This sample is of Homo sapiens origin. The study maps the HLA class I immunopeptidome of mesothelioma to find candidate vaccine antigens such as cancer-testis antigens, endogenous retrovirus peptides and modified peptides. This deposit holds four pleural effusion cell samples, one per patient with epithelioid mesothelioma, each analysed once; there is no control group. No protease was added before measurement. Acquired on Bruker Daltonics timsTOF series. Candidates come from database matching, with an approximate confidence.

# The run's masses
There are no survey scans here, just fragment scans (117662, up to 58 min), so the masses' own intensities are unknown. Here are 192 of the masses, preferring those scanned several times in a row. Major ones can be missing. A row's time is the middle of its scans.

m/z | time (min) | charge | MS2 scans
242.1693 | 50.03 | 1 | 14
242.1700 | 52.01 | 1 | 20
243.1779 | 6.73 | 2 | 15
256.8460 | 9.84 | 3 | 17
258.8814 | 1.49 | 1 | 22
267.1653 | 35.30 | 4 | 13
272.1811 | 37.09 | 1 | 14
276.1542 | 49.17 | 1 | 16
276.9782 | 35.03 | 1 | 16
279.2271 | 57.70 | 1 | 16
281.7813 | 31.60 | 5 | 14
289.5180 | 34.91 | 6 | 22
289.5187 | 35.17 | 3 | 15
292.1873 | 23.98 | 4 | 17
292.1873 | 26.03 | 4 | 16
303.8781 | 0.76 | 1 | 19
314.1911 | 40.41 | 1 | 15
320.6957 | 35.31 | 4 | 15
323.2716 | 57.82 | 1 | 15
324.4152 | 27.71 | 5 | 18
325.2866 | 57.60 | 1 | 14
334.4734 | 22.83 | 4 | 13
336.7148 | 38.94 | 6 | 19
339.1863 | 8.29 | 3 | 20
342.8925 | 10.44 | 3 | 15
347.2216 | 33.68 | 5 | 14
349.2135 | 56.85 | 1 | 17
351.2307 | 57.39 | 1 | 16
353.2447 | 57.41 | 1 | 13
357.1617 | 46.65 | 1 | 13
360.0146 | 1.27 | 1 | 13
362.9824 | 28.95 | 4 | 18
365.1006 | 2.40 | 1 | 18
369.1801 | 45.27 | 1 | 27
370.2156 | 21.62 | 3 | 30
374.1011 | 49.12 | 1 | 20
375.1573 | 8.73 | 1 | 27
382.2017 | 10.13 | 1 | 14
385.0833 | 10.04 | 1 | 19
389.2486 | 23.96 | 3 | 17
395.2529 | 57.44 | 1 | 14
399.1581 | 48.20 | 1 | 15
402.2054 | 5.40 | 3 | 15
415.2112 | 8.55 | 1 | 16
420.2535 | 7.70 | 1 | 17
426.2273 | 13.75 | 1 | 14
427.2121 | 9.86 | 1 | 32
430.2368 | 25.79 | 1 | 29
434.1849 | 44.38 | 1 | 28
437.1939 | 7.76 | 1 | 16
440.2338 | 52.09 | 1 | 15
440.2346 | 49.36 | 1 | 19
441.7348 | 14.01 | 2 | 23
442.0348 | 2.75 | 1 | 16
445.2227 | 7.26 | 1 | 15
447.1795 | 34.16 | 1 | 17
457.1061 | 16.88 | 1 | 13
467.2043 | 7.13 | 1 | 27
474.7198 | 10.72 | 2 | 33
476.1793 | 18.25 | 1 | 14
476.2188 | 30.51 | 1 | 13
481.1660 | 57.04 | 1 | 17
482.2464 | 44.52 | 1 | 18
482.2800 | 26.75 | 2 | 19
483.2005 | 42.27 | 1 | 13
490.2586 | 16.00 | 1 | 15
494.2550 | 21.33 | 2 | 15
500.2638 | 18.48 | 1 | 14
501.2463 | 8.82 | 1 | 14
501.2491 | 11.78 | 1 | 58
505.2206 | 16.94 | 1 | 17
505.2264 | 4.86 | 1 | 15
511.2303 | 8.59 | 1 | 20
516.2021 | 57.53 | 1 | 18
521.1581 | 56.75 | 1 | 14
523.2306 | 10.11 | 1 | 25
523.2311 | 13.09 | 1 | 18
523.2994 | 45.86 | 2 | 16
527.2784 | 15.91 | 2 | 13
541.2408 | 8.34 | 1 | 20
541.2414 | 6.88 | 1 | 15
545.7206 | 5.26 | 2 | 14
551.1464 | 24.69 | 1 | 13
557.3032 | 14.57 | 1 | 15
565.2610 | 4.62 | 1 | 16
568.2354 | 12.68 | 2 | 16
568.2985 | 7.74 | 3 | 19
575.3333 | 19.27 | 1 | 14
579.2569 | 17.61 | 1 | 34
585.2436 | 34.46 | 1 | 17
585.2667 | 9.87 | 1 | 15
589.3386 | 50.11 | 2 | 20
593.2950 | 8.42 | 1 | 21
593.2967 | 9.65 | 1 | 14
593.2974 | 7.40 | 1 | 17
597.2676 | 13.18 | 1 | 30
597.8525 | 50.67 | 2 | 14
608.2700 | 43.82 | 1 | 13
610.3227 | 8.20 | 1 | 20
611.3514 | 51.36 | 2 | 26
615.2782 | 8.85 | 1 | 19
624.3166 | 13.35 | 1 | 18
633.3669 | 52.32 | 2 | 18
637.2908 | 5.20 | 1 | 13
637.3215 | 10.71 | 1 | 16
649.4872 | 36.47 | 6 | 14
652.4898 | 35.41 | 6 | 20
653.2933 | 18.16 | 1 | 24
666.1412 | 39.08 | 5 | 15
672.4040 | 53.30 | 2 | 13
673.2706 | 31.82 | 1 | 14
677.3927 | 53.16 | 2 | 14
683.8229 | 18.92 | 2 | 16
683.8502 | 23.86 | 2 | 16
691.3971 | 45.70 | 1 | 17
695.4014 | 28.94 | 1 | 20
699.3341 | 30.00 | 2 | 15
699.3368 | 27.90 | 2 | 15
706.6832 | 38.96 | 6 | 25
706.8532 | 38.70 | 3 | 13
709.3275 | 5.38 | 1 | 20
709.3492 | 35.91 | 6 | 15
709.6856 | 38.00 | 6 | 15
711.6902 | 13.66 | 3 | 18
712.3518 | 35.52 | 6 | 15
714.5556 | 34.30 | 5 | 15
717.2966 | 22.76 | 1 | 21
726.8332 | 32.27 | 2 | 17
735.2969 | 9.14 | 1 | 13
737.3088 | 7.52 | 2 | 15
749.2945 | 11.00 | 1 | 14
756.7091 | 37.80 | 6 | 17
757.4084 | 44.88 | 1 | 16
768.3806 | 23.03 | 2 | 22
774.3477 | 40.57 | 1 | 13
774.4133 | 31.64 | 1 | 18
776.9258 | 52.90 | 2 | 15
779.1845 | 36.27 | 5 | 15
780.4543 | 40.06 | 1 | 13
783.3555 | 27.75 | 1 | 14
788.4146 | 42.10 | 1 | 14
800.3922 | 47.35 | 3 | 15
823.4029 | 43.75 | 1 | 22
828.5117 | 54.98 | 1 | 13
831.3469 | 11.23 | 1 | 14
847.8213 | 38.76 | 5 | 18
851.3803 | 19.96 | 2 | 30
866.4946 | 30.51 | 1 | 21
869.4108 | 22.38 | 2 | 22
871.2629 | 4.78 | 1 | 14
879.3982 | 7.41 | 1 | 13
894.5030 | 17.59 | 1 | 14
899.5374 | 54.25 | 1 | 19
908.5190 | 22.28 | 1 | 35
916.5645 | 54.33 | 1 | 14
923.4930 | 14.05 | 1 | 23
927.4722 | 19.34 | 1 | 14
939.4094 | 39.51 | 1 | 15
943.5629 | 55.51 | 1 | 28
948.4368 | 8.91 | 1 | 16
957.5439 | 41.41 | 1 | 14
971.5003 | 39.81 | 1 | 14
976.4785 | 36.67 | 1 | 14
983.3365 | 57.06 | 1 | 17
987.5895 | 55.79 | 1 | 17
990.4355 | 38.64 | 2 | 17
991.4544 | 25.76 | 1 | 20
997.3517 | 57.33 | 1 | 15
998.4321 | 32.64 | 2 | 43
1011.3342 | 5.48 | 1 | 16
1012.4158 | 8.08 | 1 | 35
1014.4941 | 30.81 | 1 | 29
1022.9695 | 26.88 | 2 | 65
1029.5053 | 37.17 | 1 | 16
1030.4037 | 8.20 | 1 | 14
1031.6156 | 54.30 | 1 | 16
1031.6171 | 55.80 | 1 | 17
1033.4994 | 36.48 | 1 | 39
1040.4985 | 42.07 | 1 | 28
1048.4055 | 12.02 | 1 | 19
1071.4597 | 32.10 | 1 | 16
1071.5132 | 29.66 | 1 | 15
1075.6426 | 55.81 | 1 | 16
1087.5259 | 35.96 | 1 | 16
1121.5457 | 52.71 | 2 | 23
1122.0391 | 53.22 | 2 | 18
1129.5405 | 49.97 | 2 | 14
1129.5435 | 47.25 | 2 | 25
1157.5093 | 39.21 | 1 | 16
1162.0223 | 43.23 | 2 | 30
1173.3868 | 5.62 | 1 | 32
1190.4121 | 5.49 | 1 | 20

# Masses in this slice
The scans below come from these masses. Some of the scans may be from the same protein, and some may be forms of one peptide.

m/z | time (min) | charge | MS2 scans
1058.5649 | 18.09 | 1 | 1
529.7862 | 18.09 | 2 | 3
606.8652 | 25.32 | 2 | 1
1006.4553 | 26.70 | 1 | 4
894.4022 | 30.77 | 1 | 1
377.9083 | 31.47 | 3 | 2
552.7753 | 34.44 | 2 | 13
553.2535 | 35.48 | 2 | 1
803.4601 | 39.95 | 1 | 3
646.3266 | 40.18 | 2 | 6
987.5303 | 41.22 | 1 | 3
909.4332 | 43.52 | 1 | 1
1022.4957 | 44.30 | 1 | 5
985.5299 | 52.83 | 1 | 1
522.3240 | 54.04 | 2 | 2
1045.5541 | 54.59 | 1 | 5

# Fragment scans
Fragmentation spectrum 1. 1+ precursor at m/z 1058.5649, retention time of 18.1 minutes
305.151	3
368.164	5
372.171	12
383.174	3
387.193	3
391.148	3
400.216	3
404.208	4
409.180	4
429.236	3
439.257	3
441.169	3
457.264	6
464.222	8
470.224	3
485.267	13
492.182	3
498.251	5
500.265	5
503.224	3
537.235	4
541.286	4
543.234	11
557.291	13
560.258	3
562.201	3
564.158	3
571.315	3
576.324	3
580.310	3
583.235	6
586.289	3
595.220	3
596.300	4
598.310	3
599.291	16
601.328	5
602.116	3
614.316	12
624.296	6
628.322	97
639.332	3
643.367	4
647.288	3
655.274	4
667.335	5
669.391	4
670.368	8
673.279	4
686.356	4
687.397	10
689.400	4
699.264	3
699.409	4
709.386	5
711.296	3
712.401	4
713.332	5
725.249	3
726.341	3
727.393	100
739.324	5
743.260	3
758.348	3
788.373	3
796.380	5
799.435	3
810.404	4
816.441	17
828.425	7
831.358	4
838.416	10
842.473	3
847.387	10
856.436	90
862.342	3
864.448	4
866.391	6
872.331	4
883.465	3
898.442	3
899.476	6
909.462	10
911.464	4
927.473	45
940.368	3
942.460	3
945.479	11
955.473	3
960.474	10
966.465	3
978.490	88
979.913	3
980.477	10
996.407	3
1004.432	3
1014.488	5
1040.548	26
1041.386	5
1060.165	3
Top hit: IEEKGAVEAL, probability 0.99
Peaks accounted for:
* 372.171 = b3
* 500.265 = b4
* 541.286 = y6-H2O
* 557.291 = b5
* 628.322 = b6
* 669.391 = y7-H2O
* 670.368 = y7-NH3
* 687.397 = y7
* 709.386 = b7-H2O
* 727.393 = b7
* 816.441 = y8
* 838.416 = b8-H2O
* 856.436 = b8
* 899.476 = a9
* 909.462 = b9-H2O
* 927.473 = b9
* 945.479 = y9
* 1040.548 = p-H2O

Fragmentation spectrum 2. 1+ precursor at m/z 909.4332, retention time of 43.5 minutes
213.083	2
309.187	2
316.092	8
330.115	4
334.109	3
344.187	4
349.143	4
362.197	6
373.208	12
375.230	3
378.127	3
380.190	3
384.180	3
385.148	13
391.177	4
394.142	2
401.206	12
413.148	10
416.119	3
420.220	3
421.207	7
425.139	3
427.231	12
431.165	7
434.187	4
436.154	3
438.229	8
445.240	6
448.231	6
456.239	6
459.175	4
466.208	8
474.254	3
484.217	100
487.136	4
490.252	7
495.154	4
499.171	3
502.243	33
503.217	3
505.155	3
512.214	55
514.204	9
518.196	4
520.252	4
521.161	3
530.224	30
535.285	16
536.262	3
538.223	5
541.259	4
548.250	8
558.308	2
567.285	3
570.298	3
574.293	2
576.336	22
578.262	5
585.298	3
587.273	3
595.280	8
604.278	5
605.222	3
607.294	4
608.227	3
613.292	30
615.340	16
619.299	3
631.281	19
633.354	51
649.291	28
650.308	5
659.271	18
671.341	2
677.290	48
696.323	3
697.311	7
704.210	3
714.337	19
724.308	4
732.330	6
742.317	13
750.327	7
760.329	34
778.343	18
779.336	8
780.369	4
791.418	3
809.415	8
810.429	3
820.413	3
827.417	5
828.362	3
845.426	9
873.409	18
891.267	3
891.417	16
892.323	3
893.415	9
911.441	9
Top hit: EM[Oxidation]GPVFTL, probability 0.99
Peaks accounted for:
* 213.083 = b2-CH4SO
* 334.109 = b3
* 413.148 = b4-H2O
* 431.165 = b4
* 445.240 = int. PVFT
* 512.214 = b5-H2O
* 530.224 = b5
* 576.336 = y5
* 613.292 = b6-CH4SO
* 615.340 = y6-H2O
* 633.354 = y6
* 649.291 = a6
* 659.271 = b6-H2O
* 677.290 = b6
* 714.337 = b7-CH4SO
* 760.329 = b7-H2O
* 778.343 = b7
* 779.336 = b7 13C
* 780.369 = y7
* 845.426 = p-CH4SO
* 891.417 = p-H2O

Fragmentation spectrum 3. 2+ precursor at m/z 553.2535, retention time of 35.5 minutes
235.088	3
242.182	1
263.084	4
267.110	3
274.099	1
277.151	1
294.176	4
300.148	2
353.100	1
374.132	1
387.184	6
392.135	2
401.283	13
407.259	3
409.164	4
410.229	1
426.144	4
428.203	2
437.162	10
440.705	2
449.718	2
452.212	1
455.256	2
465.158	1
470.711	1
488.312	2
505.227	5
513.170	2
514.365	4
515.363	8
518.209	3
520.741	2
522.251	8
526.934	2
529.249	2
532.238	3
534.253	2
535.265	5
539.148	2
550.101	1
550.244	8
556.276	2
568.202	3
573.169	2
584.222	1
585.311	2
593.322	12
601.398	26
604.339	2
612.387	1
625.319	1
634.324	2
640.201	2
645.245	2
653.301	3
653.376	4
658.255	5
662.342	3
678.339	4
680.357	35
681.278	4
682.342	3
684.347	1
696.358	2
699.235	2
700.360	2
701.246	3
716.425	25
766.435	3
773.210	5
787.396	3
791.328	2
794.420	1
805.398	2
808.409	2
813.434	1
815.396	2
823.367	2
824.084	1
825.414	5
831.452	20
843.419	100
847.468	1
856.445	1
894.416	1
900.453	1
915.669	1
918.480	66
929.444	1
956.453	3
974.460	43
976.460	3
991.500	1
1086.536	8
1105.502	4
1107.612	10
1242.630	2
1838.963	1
Top hit: MMYSGELKF, probability 0.99
Peaks accounted for:
* 235.088 = a2
* 263.084 = b2
* 277.151 = y2-NH3
* 294.176 = y2
* 300.148 = int. GEL
* 387.184 = int. SGEL
* 407.259 = y3
* 426.144 = b3
* 437.162 = int. YSGE
* 470.711 = b8^2
* 513.170 = b4
* 593.322 = y5
* 662.342 = y6-H2O
* 680.357 = y6
* 699.235 = b6
* 825.414 = y7-H2O
* 843.419 = y7
* 956.453 = y8-H2O
* 974.460 = y8
* 1105.502 = p
Apparently also in the isolation window: GESDDSILRL/2 at m/z 552.78, with b3 274.099, y3 401.283, y4 514.365, y5 601.398, y6 716.425, y7 831.452, y8 918.480

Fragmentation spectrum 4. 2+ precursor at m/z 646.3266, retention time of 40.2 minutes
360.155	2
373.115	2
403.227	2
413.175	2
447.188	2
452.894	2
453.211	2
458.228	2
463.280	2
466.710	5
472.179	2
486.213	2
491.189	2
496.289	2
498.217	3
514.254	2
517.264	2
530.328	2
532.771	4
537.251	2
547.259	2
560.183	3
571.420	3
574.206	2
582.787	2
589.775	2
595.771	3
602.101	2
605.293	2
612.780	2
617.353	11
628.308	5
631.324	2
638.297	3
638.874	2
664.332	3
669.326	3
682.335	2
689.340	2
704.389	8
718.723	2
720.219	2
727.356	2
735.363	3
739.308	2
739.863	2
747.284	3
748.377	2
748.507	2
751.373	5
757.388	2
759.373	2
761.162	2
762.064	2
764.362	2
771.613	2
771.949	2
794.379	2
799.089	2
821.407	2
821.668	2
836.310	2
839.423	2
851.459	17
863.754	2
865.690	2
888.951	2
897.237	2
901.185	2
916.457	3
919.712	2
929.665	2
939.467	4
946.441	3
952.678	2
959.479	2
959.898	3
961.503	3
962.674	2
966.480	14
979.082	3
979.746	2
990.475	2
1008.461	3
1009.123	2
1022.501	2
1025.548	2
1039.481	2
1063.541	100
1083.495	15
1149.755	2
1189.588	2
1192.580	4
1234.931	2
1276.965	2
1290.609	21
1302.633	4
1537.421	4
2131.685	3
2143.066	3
Top hit: VEPDFSSIERL, probability 0.99
Peaks accounted for:
* 360.155 = int. PDF
* 447.188 = int. PDFS
* 530.328 = y4
* 617.353 = y5
* 704.389 = y6
* 851.459 = y7
* 966.480 = y8
* 1063.541 = y9
* 1192.580 = y10

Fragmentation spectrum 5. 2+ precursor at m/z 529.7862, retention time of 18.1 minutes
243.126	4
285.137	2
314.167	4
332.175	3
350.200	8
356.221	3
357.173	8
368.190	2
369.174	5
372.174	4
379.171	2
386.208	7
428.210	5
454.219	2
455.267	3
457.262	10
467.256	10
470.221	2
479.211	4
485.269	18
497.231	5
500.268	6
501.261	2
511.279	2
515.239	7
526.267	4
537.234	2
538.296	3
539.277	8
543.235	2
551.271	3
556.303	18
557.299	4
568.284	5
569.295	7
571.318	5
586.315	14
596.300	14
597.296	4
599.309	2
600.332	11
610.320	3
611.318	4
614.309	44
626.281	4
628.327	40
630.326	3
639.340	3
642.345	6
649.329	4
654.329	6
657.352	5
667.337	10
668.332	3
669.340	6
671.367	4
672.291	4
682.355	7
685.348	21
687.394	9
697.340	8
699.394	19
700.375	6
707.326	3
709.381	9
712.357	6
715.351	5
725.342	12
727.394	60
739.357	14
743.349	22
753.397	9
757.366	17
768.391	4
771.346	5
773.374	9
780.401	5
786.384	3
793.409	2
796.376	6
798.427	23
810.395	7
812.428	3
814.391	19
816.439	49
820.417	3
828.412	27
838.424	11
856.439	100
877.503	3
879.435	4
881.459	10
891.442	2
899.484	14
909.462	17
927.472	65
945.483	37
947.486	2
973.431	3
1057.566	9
Same neutral mass as scan 1, in a different charge state and at about the same time. The peaks in common include scan 1's b4, b6, b7, b8, b9, y7, y8 and y9.
Top hit: IEEKGAVEAL, probability 0.99
Peaks accounted for:
* 314.167 = y3-H2O
* 332.175 = y3
* 356.221 = int. KGAV
* 357.173 = int. GAVE
* 372.174 = b3
* 500.268 = b4
* 539.277 = b5-H2O
* 600.332 = a6
* 610.320 = b6-H2O
* 628.327 = b6
* 687.394 = y7
* 699.394 = a7
* 709.381 = b7-H2O
* 727.394 = b7
* 798.427 = y8-H2O
* 816.439 = y8
* 838.424 = b8-H2O
* 856.439 = b8
* 899.484 = a9
* 909.462 = b9-H2O
* 927.472 = b9
* 945.483 = y9

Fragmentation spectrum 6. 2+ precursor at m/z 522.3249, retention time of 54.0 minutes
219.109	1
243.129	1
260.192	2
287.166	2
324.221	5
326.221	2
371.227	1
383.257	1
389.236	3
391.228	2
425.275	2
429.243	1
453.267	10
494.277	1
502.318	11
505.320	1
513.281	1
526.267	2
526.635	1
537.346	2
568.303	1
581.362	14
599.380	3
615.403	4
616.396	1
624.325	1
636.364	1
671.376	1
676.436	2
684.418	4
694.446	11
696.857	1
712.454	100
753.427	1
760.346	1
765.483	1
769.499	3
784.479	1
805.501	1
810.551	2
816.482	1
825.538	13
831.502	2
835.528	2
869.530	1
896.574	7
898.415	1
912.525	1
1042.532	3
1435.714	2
Top hit: FAIPLIEKL, probability 0.99
Peaks accounted for:
* 219.109 = b2
* 243.129 = int. IE
* 260.192 = y2
* 324.221 = int. IPL
* 371.227 = y3-H2O
* 389.236 = y3
* 429.243 = b4
* 453.267 = int. PLIE
* 502.318 = y4
* 581.362 = int. PLIEK
* 615.403 = y5
* 616.396 = y5 13C
* 694.446 = y6-H2O
* 712.454 = y6
* 825.538 = y7
* 896.574 = y8

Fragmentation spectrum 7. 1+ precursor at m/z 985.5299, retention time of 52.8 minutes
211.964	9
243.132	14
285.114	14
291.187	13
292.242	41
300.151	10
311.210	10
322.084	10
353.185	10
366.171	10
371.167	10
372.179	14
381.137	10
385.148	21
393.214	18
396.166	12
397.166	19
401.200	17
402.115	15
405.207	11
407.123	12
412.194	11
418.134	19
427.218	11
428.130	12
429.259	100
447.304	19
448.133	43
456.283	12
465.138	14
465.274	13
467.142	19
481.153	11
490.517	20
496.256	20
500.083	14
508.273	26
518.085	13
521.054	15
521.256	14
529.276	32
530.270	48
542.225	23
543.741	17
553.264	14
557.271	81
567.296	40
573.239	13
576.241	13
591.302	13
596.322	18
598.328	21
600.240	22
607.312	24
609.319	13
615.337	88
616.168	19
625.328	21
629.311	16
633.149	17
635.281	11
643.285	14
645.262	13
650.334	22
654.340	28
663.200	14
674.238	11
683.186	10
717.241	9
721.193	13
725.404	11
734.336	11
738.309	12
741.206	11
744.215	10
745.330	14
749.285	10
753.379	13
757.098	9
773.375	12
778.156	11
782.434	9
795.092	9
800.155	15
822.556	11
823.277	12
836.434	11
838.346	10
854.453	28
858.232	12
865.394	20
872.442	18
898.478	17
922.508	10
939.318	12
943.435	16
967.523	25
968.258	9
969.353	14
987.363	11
Top hit: LEGAWPVTL, probability 0.99
Peaks accounted for:
* 243.132 = b2
* 300.151 = b3
* 353.185 = b4-H2O
* 412.194 = int. GAWP
* 429.259 = y4
* 529.276 = a5
* 557.271 = b5
* 615.337 = y5
* 654.340 = b6
* 725.404 = y7-H2O
* 753.379 = b7
* 836.434 = b8-H2O
* 854.453 = b8
* 872.442 = y8
* 967.523 = p-H2O

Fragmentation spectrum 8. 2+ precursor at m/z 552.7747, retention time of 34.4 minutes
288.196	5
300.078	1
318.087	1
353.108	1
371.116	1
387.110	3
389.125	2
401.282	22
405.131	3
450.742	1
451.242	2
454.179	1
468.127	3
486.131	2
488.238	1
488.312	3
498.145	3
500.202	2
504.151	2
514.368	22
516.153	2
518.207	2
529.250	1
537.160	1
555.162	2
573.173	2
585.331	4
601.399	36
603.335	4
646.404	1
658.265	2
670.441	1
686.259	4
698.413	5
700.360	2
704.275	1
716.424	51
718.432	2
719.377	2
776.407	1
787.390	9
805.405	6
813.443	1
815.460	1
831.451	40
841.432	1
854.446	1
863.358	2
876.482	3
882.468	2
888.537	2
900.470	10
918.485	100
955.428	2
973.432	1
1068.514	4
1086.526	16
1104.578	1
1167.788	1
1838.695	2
Top hit: GESDDSILRL, probability 0.99
Peaks accounted for:
* 288.196 = y2
* 300.078 = int. SDD-H2O
* 318.087 = int. SDD
* 371.116 = b4-H2O
* 389.125 = b4
* 401.282 = y3
* 450.742 = y8-H2O^2
* 451.242 = y8-NH3^2
* 486.131 = b5-H2O
* 504.151 = b5
* 514.368 = y4
* 573.173 = b6-H2O
* 601.399 = y5
* 686.259 = b7-H2O
* 698.413 = y6-H2O
* 704.275 = b7
* 716.424 = y6
* 813.443 = y7-H2O
* 831.451 = y7
* 900.470 = y8-H2O
* 918.485 = y8
* 955.428 = b9-H2O
* 973.432 = b9

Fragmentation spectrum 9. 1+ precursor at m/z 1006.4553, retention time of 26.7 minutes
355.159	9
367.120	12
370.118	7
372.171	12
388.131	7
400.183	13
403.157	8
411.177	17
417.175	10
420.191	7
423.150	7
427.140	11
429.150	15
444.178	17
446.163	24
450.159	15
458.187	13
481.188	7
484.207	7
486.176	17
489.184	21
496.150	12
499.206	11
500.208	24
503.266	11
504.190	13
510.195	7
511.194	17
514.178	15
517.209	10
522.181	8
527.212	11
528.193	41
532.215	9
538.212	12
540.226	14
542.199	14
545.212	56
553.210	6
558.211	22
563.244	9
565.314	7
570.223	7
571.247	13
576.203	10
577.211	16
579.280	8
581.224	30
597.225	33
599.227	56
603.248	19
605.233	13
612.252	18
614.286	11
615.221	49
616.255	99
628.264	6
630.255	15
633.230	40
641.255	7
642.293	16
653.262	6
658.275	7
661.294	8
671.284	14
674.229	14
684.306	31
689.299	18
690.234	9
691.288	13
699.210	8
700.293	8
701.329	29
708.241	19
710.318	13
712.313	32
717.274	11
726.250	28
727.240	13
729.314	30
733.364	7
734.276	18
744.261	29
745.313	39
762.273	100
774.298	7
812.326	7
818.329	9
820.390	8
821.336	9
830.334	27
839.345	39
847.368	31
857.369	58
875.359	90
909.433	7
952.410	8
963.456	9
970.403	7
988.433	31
Top hit: GESTEEELL, probability 0.95
Peaks accounted for:
* 370.118 = int. EEE-H2O
* 372.171 = int. EEL
* 388.131 = int. EEE
* 486.176 = b5-H2O
* 489.184 = int. TEEE
* 503.266 = y4
* 504.190 = b5
* 605.233 = a6
* 615.221 = b6-H2O
* 633.230 = b6
* 733.364 = y6
* 734.276 = a7
* 744.261 = b7-H2O
* 762.273 = b7
* 820.390 = y7
* 847.368 = a8
* 875.359 = b8
* 988.433 = p-H2O

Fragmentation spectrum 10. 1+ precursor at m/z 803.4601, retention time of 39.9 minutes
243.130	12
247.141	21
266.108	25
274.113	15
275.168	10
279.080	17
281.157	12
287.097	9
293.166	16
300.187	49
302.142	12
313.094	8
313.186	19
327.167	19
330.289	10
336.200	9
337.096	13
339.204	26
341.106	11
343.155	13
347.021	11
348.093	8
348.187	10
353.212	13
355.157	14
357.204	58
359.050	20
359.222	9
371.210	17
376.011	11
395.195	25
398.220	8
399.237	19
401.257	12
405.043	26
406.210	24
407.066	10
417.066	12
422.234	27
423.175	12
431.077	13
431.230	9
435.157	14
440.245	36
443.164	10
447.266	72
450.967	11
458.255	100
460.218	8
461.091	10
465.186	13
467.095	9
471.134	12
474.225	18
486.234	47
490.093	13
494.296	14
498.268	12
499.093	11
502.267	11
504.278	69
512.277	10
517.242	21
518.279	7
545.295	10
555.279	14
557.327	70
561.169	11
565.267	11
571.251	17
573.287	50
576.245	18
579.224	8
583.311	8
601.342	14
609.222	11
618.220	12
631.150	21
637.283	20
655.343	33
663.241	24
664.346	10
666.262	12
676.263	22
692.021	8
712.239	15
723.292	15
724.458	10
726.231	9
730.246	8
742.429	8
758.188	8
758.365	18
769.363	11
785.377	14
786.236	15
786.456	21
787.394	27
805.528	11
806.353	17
Top hit: FVVTGPAL, probability 0.99
Peaks accounted for:
* 247.141 = b2
* 300.187 = y3
* 327.167 = int. TGPA
* 339.204 = y4-H2O
* 357.204 = y4
* 440.245 = y5-H2O
* 447.266 = b4
* 458.255 = y5
* 504.278 = b5
* 557.327 = y6
* 583.311 = b6-H2O
* 601.342 = b6
* 786.456 = p-NH3

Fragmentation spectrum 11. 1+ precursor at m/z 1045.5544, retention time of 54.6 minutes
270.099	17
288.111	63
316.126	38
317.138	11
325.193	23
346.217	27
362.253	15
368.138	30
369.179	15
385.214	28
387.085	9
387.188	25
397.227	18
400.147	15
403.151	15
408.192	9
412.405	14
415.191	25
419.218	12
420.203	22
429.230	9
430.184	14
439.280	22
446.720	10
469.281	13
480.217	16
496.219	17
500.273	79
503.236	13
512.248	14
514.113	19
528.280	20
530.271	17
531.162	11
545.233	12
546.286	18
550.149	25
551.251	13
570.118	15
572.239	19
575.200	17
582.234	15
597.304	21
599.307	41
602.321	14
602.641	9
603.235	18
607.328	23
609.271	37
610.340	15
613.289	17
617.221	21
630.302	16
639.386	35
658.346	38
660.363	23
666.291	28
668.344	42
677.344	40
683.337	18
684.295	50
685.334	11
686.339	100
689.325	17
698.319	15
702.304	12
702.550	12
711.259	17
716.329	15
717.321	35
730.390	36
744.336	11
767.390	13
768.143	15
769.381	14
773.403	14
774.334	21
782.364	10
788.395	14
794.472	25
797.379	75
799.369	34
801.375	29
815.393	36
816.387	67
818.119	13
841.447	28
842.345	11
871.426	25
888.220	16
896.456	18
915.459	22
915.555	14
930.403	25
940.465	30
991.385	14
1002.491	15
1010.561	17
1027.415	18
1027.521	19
Top hit: SEAVIWEVL, probability 0.98
Peaks accounted for:
* 288.111 = b3
* 369.179 = b4-H2O
* 387.188 = b4
* 415.191 = int. WEV
* 500.273 = b5
* 528.280 = y4-H2O
* 546.286 = y4
* 658.346 = a6
* 668.344 = b6-H2O
* 686.339 = b6
* 797.379 = b7-H2O
* 815.393 = b7
* 896.456 = b8-H2O
* 1027.521 = p-H2O

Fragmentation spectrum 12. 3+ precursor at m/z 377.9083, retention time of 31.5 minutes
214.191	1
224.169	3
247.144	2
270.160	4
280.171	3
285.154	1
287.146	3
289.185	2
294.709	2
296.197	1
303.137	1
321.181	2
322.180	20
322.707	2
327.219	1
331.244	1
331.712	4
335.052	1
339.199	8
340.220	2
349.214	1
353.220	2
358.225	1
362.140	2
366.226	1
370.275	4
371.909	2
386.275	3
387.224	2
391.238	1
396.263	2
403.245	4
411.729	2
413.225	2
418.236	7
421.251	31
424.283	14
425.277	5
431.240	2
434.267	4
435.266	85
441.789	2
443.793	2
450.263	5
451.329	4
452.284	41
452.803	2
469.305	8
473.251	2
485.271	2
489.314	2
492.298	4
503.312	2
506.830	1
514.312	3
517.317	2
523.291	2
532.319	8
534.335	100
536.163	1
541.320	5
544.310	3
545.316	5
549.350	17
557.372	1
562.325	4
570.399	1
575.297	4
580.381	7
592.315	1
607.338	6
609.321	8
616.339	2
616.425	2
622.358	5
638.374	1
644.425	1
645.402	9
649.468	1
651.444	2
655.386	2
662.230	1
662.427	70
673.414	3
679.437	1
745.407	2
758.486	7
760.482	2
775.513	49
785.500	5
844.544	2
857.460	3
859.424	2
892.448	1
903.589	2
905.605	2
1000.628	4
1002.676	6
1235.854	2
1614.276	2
Top hit: EVKIKVFRL, probability 0.99
Peaks accounted for:
* 247.144 = int. VF
* 331.712 = y5^2
* 339.199 = b3-H2O
* 340.220 = b6-H2O^2
* 370.275 = int. KIK
* 371.909 = p-H2O^3
* 403.245 = int. VFR
* 418.236 = y3-NH3
* 435.266 = y3
* 443.793 = y7-NH3^2
* 452.284 = b4-H2O
* 492.298 = b8-NH3^2
* 517.317 = y4-NH3
* 534.335 = y4
* 580.381 = b5-H2O
* 645.402 = y5-NH3
* 662.427 = y5
* 679.437 = b6-H2O
* 758.486 = y6-NH3
* 775.513 = y6
* 903.589 = y7
* 1000.628 = b8
* 1002.676 = y8

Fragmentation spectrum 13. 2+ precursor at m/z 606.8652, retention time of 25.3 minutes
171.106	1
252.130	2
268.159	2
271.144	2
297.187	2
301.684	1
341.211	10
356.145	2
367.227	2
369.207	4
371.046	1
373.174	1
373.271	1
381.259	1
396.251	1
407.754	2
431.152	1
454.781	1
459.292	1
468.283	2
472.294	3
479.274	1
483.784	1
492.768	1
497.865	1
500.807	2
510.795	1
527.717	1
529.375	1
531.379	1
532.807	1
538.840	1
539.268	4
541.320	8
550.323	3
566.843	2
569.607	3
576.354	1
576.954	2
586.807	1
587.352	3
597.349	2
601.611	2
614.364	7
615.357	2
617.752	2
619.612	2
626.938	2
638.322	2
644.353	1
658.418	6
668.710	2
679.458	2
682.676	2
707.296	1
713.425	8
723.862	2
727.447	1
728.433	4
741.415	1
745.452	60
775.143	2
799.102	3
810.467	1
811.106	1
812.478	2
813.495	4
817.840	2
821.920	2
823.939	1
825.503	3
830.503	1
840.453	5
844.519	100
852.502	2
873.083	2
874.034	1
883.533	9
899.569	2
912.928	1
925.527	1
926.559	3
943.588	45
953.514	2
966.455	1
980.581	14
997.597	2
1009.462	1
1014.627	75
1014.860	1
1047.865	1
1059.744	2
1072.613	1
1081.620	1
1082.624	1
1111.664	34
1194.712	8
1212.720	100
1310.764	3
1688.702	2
Top hit: TPAVVSERLKI, probability 0.99
Peaks accounted for:
* 171.106 = a2
* 252.130 = b3-H2O
* 268.159 = int. PAV
* 341.211 = a4
* 367.227 = int. PAVV
* 369.207 = b4
* 373.174 = int. SER
* 373.271 = y3
* 468.283 = b5
* 472.294 = y8^2
* 529.375 = y4
* 532.807 = b10-NH3^2
* 541.320 = b10^2
* 658.418 = y5
* 727.447 = y6-H2O
* 728.433 = y6-NH3
* 745.452 = y6
* 840.453 = b8
* 844.519 = y7
* 925.527 = a9
* 926.559 = y8-NH3
* 943.588 = y8
* 953.514 = b9
* 997.597 = y9-NH3
* 1014.627 = y9
* 1081.620 = b10
* 1082.624 = b10 13C
* 1111.664 = y10
* 1212.720 = p

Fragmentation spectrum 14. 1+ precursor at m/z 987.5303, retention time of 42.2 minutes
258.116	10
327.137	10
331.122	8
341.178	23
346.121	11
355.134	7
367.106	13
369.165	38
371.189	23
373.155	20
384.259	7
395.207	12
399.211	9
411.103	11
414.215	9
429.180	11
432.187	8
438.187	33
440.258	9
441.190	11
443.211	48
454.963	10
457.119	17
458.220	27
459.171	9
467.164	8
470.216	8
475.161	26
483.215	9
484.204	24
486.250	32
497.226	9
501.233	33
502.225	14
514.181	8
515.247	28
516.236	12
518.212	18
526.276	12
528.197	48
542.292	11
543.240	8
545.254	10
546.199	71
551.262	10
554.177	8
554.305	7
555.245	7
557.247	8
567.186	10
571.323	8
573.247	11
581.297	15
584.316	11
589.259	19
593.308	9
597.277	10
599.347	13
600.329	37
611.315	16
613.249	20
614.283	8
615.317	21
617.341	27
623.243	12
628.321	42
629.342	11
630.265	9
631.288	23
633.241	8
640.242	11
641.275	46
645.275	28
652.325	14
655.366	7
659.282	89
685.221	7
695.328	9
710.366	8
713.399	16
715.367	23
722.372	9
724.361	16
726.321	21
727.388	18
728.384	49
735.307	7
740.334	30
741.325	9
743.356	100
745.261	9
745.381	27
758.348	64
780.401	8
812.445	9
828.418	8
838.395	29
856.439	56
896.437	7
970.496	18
Top hit: LEQSGLDLL, probability 0.85 / LEQSGIDIL, probability 0.15
The sequence fits with Ile and with Leu.
Peaks accounted for under the best match:
* 371.189 = b3
* 441.190 = b4-NH3
* 458.220 = b4
* 497.226 = b5-H2O
* 515.247 = b5
* 599.347 = y6-H2O
* 600.329 = a6
* 611.315 = b6-NH3
* 617.341 = y6
* 628.321 = b6
* 726.321 = b7-NH3
* 727.388 = y7-H2O
* 728.384 = y7-NH3
* 743.356 = b7
* 745.381 = y7
* 838.395 = b8-H2O
* 856.439 = b8
* 970.496 = p-NH3

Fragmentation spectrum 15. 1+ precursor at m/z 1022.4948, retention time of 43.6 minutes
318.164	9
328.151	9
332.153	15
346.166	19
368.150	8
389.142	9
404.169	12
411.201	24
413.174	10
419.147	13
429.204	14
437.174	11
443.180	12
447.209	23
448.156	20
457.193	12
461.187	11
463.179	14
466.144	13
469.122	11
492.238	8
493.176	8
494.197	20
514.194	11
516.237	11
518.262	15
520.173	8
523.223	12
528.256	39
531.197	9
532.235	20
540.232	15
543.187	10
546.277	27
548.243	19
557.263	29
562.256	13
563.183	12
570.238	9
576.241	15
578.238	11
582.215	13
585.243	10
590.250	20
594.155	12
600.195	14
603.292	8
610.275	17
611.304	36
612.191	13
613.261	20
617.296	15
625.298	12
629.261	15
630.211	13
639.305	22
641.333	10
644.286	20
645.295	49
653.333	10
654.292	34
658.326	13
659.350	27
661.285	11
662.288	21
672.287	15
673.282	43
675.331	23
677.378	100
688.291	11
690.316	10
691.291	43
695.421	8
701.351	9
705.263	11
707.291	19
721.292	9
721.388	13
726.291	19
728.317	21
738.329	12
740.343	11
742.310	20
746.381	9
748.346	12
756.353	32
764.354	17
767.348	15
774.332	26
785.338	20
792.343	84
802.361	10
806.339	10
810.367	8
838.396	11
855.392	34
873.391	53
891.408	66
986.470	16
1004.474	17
Top hit: SEEPFTTVL, probability 0.99
Peaks accounted for:
* 443.180 = b4
* 562.256 = a5
* 590.250 = b5
* 673.282 = b6-H2O
* 677.378 = y6
* 691.291 = b6
* 764.354 = a7
* 774.332 = b7-H2O
* 792.343 = b7
* 873.391 = b8-H2O
* 891.408 = b8
* 1004.474 = p-H2O

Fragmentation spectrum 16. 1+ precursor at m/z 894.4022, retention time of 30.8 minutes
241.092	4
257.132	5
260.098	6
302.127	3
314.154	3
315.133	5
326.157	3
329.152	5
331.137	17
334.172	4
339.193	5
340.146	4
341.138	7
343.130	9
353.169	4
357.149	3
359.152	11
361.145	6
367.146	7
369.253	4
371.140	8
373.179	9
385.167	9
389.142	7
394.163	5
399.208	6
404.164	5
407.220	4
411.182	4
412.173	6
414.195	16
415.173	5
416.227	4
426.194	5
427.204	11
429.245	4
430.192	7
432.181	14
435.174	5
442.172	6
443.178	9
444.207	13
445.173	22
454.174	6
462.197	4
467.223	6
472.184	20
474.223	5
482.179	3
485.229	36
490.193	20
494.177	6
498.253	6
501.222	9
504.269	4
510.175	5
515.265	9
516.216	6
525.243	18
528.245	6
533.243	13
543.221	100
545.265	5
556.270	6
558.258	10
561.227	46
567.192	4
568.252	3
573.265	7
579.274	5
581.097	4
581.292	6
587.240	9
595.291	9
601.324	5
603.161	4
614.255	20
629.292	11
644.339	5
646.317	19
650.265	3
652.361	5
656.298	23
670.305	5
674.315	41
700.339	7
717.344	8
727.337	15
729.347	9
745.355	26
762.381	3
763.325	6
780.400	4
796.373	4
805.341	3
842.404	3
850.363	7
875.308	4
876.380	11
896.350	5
Top hit: TEAGMAIAM, probability 0.99
Peaks accounted for:
* 302.127 = b3
* 331.137 = int. AGMA
* 334.172 = y3
* 341.138 = b4-H2O
* 359.152 = b4
* 389.142 = int. EAGM
* 462.197 = a5
* 472.184 = b5-H2O
* 490.193 = b5
* 543.221 = b6-H2O
* 561.227 = b6
* 646.317 = a7
* 656.298 = b7-H2O
* 674.315 = b7
* 717.344 = a8
* 727.337 = b8-H2O
* 745.355 = b8
* 876.380 = p-H2O

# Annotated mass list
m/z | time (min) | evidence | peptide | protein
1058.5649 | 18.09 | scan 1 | IEEKGAVEAL | DDX21
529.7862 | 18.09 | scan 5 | IEEKGAVEAL | DDX21
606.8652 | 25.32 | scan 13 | TPAVVSERLKI | RPS25
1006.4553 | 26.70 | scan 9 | GESTEEELL | RLIM
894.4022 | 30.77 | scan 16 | TEAGMAIAM | IMPDH2
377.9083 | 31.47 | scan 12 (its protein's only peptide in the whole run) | EVKIKVFRL | OTULINL (rests on one peptide)
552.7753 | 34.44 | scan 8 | GESDDSILRL | RPS21
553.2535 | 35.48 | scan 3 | MMYSGELKF | IMPDH2 (or a close relative)
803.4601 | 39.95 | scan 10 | FVVTGPAL | ANAPC2
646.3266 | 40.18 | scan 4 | VEPDFSSIERL | INF2
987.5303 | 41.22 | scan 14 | LEQSGLDLL | INF2 (or a close relative)
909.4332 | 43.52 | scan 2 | EM[Oxidation]GPVFTL | MT-CO2
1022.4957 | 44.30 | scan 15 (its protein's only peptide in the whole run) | SEEPFTTVL | DAXX (rests on one peptide)
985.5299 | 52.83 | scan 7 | LEGAWPVTL | INF2
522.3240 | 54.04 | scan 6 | FAIPLIEKL | DDX21
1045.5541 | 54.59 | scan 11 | SEAVIWEVL | MAGED2 (or a close relative)

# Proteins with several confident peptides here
- Scans 1, 5 and 6: 2 peptides of Nucleolar RNA helicase 2 (DDX21, Q9NR30). These scans cover residues 240-248 and 602-611 of its 783 residues.
- Scans 3 and 16: 2 peptides of Inosine-5'-monophosphate dehydrogenase 2 (IMPDH2, P12268). These scans cover residues 74-82 and 482-490 of its 514 residues. 1 of the peptides could also come from a close relative.
- Scans 4, 7 and 14: 3 peptides of Inverted formin-2 (INF2, Q27J81). These scans cover residues 69-77, 595-605 and 1097-1105 of its 1249 residues. 1 of the peptides could also come from a close relative.